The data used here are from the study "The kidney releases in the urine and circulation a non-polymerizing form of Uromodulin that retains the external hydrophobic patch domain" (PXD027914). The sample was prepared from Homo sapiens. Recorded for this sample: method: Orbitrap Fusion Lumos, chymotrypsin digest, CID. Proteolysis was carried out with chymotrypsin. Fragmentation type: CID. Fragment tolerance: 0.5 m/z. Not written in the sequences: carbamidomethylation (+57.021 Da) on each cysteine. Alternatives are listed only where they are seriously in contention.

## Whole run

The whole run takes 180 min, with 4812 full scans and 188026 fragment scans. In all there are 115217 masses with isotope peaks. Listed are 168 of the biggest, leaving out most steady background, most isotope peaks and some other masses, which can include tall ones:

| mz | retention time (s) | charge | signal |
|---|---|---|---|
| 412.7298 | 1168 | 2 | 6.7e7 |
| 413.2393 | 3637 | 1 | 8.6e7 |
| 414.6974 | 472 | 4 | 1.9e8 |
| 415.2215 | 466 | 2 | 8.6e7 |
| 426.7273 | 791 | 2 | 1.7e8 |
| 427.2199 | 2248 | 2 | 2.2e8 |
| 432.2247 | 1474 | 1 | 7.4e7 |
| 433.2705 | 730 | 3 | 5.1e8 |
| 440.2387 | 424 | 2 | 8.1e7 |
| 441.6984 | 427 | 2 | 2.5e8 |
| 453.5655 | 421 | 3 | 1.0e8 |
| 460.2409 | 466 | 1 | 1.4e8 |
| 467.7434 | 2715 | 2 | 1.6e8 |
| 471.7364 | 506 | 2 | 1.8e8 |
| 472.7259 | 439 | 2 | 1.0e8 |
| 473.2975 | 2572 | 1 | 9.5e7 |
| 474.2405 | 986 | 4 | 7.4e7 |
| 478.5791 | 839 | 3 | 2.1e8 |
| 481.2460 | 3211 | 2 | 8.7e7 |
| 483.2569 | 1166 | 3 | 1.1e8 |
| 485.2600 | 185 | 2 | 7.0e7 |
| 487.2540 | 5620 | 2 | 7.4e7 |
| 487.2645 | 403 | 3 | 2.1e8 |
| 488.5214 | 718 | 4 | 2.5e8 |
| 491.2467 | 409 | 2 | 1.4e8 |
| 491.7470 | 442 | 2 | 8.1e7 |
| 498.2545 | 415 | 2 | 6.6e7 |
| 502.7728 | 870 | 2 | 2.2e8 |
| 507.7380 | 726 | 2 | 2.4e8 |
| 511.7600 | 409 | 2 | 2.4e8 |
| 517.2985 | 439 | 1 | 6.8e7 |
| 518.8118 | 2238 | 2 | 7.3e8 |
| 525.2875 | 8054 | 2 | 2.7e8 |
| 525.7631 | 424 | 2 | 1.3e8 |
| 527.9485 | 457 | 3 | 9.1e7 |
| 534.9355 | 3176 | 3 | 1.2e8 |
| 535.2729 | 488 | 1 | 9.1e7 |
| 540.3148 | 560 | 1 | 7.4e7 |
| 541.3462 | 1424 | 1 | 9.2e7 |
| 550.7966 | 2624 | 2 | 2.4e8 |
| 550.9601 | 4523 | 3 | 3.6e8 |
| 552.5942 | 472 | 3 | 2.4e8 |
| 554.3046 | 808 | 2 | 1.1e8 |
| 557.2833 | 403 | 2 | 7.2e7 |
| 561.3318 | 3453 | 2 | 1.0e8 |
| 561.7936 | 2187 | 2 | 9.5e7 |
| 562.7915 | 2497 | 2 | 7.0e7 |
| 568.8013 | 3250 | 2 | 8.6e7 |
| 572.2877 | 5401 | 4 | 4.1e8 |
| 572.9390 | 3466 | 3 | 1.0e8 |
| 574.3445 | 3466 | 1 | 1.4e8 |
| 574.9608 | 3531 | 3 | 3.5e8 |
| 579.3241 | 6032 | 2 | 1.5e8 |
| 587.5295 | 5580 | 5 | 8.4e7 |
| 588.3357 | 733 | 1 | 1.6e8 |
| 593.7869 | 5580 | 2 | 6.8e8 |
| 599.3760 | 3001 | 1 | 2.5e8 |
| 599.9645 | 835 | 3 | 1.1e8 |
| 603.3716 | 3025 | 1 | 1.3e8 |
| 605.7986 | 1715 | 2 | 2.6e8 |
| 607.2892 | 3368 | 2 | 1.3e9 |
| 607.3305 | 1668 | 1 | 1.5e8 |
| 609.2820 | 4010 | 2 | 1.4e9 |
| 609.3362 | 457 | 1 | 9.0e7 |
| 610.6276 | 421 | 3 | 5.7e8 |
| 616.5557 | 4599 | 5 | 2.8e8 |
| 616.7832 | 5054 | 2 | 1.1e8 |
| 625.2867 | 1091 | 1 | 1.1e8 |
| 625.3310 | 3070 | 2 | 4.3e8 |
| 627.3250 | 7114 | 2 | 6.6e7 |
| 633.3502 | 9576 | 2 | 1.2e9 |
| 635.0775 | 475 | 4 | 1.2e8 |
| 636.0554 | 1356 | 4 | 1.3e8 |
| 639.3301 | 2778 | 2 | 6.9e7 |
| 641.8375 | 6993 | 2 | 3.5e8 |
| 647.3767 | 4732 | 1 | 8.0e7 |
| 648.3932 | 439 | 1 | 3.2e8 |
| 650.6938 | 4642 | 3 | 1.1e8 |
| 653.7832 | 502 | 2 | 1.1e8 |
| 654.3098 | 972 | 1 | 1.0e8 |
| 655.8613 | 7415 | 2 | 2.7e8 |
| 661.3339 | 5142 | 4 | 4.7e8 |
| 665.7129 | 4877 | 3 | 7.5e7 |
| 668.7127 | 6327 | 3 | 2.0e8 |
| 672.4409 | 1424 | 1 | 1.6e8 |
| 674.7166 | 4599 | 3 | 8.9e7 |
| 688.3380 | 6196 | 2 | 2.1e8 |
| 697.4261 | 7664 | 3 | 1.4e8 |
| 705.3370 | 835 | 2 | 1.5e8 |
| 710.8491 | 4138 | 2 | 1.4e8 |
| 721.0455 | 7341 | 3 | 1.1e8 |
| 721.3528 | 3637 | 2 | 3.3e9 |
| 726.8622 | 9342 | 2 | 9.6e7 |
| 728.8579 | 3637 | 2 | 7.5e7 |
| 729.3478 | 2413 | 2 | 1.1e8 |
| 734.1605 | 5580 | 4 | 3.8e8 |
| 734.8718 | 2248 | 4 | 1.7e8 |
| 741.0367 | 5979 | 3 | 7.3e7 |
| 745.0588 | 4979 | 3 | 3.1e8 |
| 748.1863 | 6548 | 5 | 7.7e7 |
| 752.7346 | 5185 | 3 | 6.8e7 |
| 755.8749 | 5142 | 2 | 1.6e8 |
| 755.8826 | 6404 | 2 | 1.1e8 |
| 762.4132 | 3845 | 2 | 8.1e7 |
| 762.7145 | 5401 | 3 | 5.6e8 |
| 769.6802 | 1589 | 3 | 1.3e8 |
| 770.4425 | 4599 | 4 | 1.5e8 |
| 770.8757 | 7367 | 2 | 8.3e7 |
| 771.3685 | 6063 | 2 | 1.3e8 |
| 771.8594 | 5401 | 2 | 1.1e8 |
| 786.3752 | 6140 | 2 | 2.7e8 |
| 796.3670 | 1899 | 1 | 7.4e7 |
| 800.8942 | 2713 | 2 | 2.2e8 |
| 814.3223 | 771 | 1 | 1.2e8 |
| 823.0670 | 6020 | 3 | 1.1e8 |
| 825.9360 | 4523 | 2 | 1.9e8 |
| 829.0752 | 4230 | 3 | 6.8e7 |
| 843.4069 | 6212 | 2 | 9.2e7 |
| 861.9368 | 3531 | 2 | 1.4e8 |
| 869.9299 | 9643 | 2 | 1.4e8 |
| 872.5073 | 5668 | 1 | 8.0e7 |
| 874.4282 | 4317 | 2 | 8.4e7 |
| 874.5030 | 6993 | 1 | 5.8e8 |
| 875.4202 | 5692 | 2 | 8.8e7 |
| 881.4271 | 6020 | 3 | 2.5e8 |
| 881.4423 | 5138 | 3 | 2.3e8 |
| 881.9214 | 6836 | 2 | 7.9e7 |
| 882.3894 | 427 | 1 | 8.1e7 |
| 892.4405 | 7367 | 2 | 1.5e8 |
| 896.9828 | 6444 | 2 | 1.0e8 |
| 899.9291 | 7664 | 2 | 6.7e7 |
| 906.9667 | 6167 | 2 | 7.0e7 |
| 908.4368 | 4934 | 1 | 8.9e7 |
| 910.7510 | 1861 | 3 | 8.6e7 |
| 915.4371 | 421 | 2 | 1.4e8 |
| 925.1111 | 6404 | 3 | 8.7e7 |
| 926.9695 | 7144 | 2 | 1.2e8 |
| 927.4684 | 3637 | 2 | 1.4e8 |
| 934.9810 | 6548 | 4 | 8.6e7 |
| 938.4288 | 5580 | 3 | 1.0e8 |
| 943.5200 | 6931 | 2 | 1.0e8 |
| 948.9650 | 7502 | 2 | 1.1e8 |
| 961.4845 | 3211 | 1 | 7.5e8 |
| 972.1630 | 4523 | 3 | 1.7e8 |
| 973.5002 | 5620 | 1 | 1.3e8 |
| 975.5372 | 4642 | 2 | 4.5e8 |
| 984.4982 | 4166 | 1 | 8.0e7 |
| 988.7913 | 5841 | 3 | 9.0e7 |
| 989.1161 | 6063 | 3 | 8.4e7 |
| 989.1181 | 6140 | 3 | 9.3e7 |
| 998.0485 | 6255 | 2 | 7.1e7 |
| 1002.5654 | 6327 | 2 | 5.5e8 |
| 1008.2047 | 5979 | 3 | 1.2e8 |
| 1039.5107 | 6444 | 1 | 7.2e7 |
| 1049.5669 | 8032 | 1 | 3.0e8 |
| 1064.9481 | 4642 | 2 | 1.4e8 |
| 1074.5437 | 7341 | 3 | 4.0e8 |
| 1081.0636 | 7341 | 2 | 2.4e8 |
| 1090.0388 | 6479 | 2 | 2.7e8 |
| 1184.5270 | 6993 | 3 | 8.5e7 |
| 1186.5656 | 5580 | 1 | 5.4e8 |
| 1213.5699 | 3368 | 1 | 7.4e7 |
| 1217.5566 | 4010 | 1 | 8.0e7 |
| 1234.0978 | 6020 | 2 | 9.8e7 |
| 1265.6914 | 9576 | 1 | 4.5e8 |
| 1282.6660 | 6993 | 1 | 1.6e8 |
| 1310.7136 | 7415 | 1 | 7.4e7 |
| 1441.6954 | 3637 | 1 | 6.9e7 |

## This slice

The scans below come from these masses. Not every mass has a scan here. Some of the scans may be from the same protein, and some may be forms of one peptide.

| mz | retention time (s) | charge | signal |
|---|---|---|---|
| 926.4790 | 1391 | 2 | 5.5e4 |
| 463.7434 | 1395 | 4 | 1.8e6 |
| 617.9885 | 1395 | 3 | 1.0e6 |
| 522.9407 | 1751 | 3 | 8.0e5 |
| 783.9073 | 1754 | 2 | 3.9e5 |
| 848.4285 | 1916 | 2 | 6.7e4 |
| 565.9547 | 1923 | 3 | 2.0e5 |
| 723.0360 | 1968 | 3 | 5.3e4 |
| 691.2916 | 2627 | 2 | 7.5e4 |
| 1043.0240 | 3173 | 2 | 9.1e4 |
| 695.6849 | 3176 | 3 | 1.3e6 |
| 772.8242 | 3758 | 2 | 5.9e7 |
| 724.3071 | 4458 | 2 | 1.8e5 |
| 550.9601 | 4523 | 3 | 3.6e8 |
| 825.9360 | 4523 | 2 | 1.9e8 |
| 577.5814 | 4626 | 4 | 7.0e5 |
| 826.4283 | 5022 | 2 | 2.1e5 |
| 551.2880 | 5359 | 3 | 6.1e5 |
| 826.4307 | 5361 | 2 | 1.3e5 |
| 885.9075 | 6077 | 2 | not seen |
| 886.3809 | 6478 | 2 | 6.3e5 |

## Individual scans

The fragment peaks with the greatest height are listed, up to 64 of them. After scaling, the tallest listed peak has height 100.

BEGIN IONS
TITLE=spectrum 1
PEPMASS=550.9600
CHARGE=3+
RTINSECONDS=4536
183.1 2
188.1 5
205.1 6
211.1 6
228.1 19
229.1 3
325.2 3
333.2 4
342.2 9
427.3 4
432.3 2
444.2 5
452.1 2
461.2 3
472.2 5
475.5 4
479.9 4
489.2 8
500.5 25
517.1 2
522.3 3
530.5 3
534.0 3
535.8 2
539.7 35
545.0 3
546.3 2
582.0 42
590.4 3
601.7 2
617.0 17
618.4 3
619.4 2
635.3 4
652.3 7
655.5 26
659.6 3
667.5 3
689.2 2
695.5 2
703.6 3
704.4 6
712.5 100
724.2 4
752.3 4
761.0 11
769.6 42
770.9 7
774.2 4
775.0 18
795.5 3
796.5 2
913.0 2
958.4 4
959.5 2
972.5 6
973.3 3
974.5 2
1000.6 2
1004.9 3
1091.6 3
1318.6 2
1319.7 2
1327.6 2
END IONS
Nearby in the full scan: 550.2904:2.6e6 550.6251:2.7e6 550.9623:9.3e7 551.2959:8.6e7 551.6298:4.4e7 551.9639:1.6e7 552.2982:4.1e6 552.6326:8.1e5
Match: LNNFYPKDINVKW (near certain)
Fragment matches: 205.1 y1; 333.2 y2; 432.3 y3; 546.3 y4; 500.5 y8++; 582.0 y9++; 655.5 y10++; 712.5 y11++; 769.6 y12++; 228.1 b2; 342.2 b3; 489.2 b4; 652.3 b5; 1318.6 b11; 211.1 b2-NH3; 325.2 b3-NH3; 472.2 b4-NH3; 635.3 b5-NH3; 461.2 a4; 1319.7 b11 isotope

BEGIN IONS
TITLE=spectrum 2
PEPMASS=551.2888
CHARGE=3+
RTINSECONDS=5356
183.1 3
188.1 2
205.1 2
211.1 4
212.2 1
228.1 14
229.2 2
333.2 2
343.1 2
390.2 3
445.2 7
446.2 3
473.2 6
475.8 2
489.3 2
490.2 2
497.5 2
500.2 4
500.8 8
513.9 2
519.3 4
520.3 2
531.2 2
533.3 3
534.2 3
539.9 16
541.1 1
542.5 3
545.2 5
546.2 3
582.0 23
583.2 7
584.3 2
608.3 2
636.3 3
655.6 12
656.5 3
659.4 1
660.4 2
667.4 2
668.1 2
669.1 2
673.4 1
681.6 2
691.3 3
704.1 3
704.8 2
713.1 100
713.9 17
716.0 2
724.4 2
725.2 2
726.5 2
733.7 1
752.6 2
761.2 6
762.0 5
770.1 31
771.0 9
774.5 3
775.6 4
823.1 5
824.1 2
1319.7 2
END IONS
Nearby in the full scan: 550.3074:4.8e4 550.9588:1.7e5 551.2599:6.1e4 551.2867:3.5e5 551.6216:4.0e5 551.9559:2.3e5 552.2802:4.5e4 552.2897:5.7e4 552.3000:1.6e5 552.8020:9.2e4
Compared with scan 1, the neutral mass is about 0.99 Da heavier. The peaks in common include that scan's b2, y8++, y9++, y10++ and y12++.
Match: LNN[+0.9840]FYPKDINVKW (very likely)
Fragment matches: 774.5 y6; 500.2 y8++; 582.0 y9++; 655.6 y10++; 713.1 y11++; 770.1 y12++; 228.1 b2; 1319.7 b11; 724.4 b12++; 211.1 b2-NH3; 473.2 b4-NH3; 636.3 b5-NH3

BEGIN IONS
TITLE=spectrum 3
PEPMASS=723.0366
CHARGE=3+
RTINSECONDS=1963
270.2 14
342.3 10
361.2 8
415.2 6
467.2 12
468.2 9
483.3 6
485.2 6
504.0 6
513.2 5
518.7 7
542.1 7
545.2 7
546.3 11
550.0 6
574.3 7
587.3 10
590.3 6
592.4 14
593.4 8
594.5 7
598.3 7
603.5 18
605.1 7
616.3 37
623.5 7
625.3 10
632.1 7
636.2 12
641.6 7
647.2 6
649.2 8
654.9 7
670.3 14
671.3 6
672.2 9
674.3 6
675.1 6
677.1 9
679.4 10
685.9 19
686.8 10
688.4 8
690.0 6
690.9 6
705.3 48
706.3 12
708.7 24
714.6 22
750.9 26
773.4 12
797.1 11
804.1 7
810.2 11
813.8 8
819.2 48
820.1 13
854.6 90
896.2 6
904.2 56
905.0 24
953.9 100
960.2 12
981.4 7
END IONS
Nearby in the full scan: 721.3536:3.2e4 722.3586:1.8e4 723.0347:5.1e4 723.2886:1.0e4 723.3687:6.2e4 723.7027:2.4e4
Match: TCVVAHEALPNRVTERTVD (very likely)
Fragment matches: 685.9 y12++; 750.9 y13++; 546.3 y14+++; 854.6 y15++; 904.2 y16++; 953.9 y17++; 636.2 y17+++; 361.2 b3; 981.4 b9; 675.1 b12++; 513.2 b5-H2O; 819.2 y14++ or y7

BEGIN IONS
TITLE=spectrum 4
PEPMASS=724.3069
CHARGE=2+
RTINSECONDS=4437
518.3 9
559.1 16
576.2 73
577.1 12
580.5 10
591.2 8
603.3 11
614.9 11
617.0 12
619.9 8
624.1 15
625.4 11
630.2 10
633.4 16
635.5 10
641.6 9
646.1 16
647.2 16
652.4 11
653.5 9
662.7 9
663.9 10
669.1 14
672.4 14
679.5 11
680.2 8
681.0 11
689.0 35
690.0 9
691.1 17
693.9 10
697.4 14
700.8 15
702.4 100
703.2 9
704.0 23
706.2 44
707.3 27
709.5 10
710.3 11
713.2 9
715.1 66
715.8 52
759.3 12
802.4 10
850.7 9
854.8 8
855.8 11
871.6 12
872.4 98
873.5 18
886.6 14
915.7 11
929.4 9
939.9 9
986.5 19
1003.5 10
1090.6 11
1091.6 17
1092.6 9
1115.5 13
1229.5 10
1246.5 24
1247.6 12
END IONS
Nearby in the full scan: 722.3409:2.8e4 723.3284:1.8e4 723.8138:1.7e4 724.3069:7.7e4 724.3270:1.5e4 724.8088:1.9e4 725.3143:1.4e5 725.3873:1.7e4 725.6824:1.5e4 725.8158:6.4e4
Match: AM[+15.9949]NEGGPPTENN[+0.9840]SL (long shot) / SGGPYNHAADWWS (long shot) / AM[+15.9949]NEGGPPTEN[+0.9840]NSL (long shot)
Fragment matches (first sequence): 872.4 y8; 929.4 y9; 986.5 y10; 1115.5 y11; 576.2 b6; 1229.5 y12 or b12; 715.1 parent-H2O++; 873.5 y8 isotope

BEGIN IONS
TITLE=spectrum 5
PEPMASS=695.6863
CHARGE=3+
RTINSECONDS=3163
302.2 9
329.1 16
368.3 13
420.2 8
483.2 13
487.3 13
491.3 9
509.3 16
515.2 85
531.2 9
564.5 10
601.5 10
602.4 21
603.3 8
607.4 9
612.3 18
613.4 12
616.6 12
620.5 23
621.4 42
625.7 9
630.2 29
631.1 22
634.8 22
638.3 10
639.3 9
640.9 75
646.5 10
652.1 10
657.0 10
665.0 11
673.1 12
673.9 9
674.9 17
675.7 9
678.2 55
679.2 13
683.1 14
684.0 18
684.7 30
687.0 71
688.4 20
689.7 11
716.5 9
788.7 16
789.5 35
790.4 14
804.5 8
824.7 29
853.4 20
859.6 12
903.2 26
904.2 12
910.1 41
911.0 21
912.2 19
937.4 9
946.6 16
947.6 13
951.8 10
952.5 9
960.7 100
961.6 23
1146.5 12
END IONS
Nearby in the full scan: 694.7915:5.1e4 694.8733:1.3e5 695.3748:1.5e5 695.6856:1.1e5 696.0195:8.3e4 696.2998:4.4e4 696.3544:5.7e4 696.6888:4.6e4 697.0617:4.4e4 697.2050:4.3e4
Match: VYSKLNVQKSNWEAGNTF (near certain)
Fragment matches: 509.3 y5; 638.3 y6; 912.2 y16++; 824.7 b14++; 910.1 b16++; 960.7 b17++; 640.9 b17+++; 420.2 y4-H2O; 804.5 b7 or y14++

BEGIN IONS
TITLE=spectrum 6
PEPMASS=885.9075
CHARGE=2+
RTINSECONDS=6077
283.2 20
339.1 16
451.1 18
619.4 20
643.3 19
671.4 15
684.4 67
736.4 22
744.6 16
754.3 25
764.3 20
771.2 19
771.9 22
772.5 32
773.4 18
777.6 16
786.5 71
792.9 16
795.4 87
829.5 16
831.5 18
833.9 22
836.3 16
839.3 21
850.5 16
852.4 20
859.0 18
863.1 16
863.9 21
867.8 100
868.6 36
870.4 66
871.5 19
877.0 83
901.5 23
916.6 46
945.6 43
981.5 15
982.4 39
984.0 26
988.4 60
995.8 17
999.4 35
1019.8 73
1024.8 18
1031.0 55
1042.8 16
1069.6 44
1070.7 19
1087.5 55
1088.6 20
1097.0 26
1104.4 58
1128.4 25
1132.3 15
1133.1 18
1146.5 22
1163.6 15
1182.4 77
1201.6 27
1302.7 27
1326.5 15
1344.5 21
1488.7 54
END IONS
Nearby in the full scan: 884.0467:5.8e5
Match: ILTVSEEEWNTGETY (near certain)
Fragment matches: 283.2 y2; 684.4 y6; 870.4 y7; 999.4 y8; 1128.4 y9; 1344.5 y11; 643.3 b6; 772.5 b7; 901.5 b8; 1087.5 b9; 1201.6 b10; 1302.7 b11; 1488.7 b13; 451.1 y4-H2O; 852.4 y7-H2O; 982.4 y8-NH3; 1326.5 y11-H2O; 754.3 b7-H2O; 1069.6 b9-H2O; 877.0 parent-H2O++; 773.4 b7 isotope; 871.5 y7 isotope; 1070.7 b9-H2O isotope; 1088.6 b9 isotope

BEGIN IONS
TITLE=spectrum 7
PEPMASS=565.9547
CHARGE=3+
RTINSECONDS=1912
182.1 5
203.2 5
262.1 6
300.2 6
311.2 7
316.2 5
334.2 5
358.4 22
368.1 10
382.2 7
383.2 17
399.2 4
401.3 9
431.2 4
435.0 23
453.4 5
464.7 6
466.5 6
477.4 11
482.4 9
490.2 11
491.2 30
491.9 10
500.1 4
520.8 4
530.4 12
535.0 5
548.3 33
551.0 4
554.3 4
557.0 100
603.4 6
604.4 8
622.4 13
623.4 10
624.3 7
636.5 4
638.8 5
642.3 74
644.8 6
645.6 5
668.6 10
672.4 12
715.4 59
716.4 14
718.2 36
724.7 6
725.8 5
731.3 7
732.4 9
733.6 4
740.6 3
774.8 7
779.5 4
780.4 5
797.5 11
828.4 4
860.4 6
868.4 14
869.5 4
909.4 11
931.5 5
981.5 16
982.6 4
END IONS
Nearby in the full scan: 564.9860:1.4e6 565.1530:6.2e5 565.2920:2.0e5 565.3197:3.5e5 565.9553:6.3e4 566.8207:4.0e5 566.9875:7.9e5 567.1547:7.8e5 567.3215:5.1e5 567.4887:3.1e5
Compared with scan 3, this peptide measures about 471.25 Da lighter. Shared peaks include that scan's b9. Shifted by that mass, divided by the ion's charge: scan 3's y16++ to 668.6 (y12++ here), y17++ to 718.2 (y13++ here).
Match: TCVVAHEALPNRVTE (near certain)
Fragment matches: 715.4 y6; 358.4 y6++; 828.4 y7; 668.6 y12++; 718.2 y13++; 262.1 b2; 797.5 b7; 399.2 b7++; 868.4 b8; 435.0 b8++; 981.5 b9; 491.2 b9++; 724.7 b13++; 482.4 b9-H2O++; 716.4 y6 isotope; 869.5 b8 isotope; 982.6 b9 isotope

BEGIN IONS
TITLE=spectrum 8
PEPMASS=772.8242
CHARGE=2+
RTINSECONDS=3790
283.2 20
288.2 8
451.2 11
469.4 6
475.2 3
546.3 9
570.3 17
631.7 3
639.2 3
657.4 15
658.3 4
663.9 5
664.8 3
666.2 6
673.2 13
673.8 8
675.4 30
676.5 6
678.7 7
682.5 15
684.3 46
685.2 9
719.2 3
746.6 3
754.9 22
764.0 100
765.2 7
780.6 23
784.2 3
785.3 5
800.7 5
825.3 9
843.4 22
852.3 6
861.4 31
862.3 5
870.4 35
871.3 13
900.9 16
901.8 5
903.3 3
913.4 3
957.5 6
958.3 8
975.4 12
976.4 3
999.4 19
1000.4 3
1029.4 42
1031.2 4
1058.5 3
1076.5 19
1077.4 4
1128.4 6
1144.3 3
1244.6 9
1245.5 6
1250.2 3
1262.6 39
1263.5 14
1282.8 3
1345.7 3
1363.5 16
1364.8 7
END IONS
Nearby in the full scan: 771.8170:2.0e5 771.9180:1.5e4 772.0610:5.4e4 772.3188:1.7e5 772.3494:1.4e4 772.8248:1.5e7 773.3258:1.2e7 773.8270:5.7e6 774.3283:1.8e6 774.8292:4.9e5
Relative to scan 6, this peptide measures about 226.17 Da lighter. Shared peaks include scan 6's y2, y6, y7, y8 and y9. Shifted by that mass: that scan's b7 to 546.3 (b5 here), b8 to 675.4 (b6 here), b9 to 861.4 (b7 here), b10 to 975.4 (b8 here), b11 to 1076.5 (b9 here).
Match: TVSEEEWNTGETY (near certain)
Fragment matches: 283.2 y2; 570.3 y5; 684.3 y6; 870.4 y7; 999.4 y8; 1128.4 y9; 288.2 b3; 546.3 b5; 675.4 b6; 861.4 b7; 975.4 b8; 1076.5 b9; 1262.6 b11; 1363.5 b12; 451.2 y4-H2O; 666.2 y6-H2O; 852.3 y7-H2O; 657.4 b6-H2O; 843.4 b7-H2O; 957.5 b8-H2O; 958.3 b8-NH3; 1058.5 b9-H2O; 1244.6 b11-H2O; 1345.7 b12-H2O; 764.0 parent-H2O++; 658.3 b6-H2O isotope; 676.5 b6 isotope; 685.2 y6 isotope; 862.3 b7 isotope; 871.3 y7 isotope; 976.4 b8 isotope; 1000.4 y8 isotope; 1077.4 b9 isotope; 1263.5 b11 isotope

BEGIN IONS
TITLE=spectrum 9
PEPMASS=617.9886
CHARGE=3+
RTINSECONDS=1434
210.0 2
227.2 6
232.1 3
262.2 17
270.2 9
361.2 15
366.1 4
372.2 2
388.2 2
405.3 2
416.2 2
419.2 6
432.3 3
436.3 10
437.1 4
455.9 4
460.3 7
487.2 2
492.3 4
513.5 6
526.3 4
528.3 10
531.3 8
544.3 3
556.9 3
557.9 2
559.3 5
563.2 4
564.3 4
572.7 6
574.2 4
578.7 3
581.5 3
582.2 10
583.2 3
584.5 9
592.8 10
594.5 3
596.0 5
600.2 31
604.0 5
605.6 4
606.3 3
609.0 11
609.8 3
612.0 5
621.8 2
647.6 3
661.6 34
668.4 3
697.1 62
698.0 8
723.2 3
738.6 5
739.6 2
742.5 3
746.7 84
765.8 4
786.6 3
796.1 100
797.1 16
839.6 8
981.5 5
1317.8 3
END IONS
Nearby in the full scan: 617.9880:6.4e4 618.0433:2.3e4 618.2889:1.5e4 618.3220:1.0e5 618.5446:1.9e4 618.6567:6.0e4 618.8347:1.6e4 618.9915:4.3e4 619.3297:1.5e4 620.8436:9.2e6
Against scan 7, this peptide measures about 156.10 Da heavier. Shared peaks include scan 7's b2 and b9. Shifted by that mass, divided by the ion's charge: that scan's y6++ to 436.3 (y7++ here), y12++ to 746.7 (y13++ here), y13++ to 796.1 (y14++ here).
Match: TCVVAHEALPNRVTER (near certain)
Fragment matches: 405.3 y3; 436.3 y7++; 528.3 y9++; 592.8 y10++; 661.6 y11++; 697.1 y12++; 746.7 y13++; 796.1 y14++; 262.2 b2; 361.2 b3; 460.3 b4; 531.3 b5; 668.4 b6; 981.5 b9; 839.6 b15++; 584.5 y15+++ or y10-NH3++

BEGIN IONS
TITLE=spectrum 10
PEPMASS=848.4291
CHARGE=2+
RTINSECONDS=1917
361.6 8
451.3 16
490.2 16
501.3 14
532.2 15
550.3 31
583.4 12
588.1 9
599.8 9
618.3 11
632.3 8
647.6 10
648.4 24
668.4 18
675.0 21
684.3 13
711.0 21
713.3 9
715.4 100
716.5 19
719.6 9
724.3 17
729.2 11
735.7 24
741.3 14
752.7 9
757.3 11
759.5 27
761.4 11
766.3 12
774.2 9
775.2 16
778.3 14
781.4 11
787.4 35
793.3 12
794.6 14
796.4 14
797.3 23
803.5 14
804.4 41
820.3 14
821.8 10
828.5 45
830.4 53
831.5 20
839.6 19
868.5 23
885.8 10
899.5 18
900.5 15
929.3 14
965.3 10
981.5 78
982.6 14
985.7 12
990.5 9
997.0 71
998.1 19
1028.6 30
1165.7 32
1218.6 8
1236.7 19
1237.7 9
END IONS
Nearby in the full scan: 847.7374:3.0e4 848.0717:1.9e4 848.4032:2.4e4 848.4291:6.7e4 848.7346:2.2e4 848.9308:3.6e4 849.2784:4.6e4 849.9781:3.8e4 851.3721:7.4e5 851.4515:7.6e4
The same neutral mass as scan 7, at another charge and at about the same time. Shared peaks include scan 7's b7, b8, b9, y6 and y7.
Match: TCVVAHEALPNRVTE (near certain)
Fragment matches: 618.3 y5; 715.4 y6; 828.5 y7; 899.5 y8; 1028.6 y9; 1165.7 y10; 583.4 y10++; 1236.7 y11; 668.4 b6; 797.3 b7; 868.5 b8; 981.5 b9; 1218.6 y11-H2O; 839.6 parent-H2O++; 716.5 y6 isotope; 982.6 b9 isotope; 1237.7 y11 isotope

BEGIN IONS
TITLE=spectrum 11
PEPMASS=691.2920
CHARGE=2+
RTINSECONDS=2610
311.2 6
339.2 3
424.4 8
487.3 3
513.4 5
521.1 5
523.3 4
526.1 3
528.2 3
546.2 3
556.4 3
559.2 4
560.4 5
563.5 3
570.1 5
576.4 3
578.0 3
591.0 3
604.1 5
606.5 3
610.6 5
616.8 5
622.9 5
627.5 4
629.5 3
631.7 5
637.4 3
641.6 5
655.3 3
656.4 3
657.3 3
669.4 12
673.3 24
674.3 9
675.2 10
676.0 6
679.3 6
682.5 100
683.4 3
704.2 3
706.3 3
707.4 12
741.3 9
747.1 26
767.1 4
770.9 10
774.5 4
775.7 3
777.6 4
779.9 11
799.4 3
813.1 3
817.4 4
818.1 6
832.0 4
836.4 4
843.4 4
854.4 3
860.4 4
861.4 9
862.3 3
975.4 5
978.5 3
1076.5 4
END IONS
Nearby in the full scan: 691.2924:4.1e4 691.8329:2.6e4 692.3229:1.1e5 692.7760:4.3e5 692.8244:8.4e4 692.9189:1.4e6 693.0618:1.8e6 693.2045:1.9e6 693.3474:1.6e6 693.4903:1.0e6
Against scan 8, this peptide measures about 163.06 Da lighter. Recurring here: that scan's b5, b6, b7 and b8. Moved by the same mass: scan 8's y6 to 521.1 (y5 here), y7 to 707.4 (y6 here), y8 to 836.4 (y7 here).
Match: TVSEEEWNTGET (very likely)
Fragment matches: 521.1 y5; 707.4 y6; 836.4 y7; 546.2 b5; 675.2 b6; 861.4 b7; 975.4 b8; 528.2 b5-H2O; 657.3 b6-H2O; 843.4 b7-H2O; 682.5 parent-H2O++; 862.3 b7 isotope

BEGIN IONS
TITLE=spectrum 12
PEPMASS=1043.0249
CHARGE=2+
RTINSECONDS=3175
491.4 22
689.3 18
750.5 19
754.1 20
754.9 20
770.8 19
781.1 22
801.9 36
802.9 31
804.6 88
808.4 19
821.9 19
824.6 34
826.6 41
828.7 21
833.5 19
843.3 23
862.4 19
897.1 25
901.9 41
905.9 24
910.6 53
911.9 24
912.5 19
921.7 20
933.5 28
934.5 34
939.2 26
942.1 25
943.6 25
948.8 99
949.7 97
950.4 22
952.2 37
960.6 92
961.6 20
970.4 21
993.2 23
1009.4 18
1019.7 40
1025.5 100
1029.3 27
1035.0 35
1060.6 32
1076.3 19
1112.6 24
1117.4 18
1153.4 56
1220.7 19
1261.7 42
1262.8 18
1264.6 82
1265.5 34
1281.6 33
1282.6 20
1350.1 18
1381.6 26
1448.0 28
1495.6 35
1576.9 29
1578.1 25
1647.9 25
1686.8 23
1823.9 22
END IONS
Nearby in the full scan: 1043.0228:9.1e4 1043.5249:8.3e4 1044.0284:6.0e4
Match: VYSKLNVQKSNWEAGNTF (near certain)
Fragment matches: 1025.5 y9; 1153.4 y10; 1281.6 y11; 804.6 b7; 1060.6 b9; 1261.7 b11; 1448.0 b12; 1576.9 b13; 1647.9 b14; 960.6 b17++; 824.6 y7 or b14++; 1035.0 parent-NH3++; 1262.8 b11 isotope; 1282.6 y11 isotope; 1578.1 b13 isotope

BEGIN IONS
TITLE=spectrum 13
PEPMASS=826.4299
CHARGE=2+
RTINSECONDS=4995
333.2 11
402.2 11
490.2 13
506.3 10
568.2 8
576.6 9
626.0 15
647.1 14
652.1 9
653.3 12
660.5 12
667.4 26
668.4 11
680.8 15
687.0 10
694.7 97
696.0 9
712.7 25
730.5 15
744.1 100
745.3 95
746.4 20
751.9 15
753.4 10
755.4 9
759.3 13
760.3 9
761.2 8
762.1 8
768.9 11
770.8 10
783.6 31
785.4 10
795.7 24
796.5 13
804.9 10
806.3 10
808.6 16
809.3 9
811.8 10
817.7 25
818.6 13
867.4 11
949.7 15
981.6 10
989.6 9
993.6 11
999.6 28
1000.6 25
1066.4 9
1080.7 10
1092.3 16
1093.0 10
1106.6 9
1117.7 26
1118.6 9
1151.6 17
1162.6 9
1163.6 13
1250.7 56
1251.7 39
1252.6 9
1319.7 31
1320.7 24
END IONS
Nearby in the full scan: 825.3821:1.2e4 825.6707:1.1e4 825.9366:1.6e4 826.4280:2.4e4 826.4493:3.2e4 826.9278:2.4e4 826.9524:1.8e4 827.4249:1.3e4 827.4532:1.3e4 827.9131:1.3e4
Match: LN[+0.9840]NFYPKDINVKW (toss-up) / LNN[+0.9840]FYPKDINVKW (long shot)
Positional isomers that this scan does not fully resolve.
Fragment matches (first sequence): 333.2 y2; 999.6 y8; 1162.6 y9; 712.7 y11++; 490.2 b4; 653.3 b5; 993.6 b8; 1106.6 b9; 1319.7 b11; 981.6 y8-H2O; 817.7 parent-H2O++; 1320.7 b11 isotope

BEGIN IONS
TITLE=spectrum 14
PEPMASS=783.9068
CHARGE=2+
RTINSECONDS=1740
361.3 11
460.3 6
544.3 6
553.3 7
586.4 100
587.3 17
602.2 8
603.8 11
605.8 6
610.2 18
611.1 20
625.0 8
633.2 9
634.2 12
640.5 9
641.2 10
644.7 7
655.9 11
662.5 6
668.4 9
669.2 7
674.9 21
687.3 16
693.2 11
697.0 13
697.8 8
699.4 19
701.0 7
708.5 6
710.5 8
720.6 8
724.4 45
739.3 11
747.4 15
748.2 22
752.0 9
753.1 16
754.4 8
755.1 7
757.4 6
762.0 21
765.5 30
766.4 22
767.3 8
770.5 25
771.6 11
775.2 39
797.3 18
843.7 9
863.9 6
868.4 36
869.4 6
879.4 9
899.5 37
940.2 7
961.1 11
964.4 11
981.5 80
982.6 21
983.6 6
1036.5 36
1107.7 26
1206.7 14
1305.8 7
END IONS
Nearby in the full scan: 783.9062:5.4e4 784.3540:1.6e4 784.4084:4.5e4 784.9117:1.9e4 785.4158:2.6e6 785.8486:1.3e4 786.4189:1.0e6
Relative to scan 7, the neutral mass is about 129.04 Da lighter. Shared peaks include scan 7's b7, b8 and b9. Shifted by that mass, divided by the ion's charge: that scan's y6 to 586.4 (y5 here), y7 to 699.4 (y6 here), y12++ to 603.8 (y11++ here).
Match: TCVVAHEALPNRVT (near certain)
Fragment matches: 586.4 y5; 699.4 y6; 770.5 y7; 899.5 y8; 1036.5 y9; 1107.7 y10; 1206.7 y11; 603.8 y11++; 1305.8 y12; 361.3 b3; 460.3 b4; 668.4 b6; 797.3 b7; 868.4 b8; 981.5 b9; 674.9 b12++; 724.4 b13++ or y13-H2O++; 775.2 parent-H2O++; 587.3 y5 isotope; 771.6 y7 isotope; 869.4 b8 isotope; 982.6 b9 isotope

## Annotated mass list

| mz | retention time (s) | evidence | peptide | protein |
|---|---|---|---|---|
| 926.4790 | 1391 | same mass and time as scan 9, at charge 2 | TCVVAHEALPNRVTER | IGHM (or a close relative) |
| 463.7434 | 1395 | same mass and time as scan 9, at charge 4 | TCVVAHEALPNRVTER | IGHM (or a close relative) |
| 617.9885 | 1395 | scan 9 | TCVVAHEALPNRVTER | IGHM (or a close relative) |
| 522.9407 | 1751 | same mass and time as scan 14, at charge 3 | TCVVAHEALPNRVT | IGHM (or a close relative) |
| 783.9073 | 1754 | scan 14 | TCVVAHEALPNRVT | IGHM (or a close relative) |
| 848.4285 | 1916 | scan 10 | TCVVAHEALPNRVTE | IGHM (or a close relative) |
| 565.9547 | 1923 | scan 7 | TCVVAHEALPNRVTE | IGHM (or a close relative) |
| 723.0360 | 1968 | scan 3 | TCVVAHEALPNRVTERTVD | IGHM (or a close relative) |
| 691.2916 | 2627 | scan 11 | TVSEEEWNTGET | IGHM |
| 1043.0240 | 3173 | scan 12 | VYSKLNVQKSNWEAGNTF | - |
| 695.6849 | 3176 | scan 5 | VYSKLNVQKSNWEAGNTF | - |
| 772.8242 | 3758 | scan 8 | TVSEEEWNTGETY | IGHM |
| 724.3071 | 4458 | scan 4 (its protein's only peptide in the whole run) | AM[+15.9949]NEGGPPTENN[+0.9840]SL (only a guess) | ASPM, if the peptide is right (rests on one peptide) |
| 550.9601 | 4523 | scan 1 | LNNFYPKDINVKW | - |
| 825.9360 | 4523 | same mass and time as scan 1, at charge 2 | LNNFYPKDINVKW | - |
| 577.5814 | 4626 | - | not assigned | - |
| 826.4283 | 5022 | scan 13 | LN[+0.9840]NFYPKDINVKW (site uncertain) | - |
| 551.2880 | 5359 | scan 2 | LNN[+0.9840]FYPKDINVKW | - |
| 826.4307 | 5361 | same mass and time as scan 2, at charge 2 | LNN[+0.9840]FYPKDINVKW | - |
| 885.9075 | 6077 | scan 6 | ILTVSEEEWNTGETY | IGHM |
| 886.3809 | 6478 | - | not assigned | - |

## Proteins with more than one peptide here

- Scans 3, 6, 7, 8, 9, 10, 11 and 14: 7 peptides of Immunoglobulin heavy constant mu (IGHM, P01871). These scans cover residues 397-430 of its 474 residues. 4 of the peptides could also come from a close relative.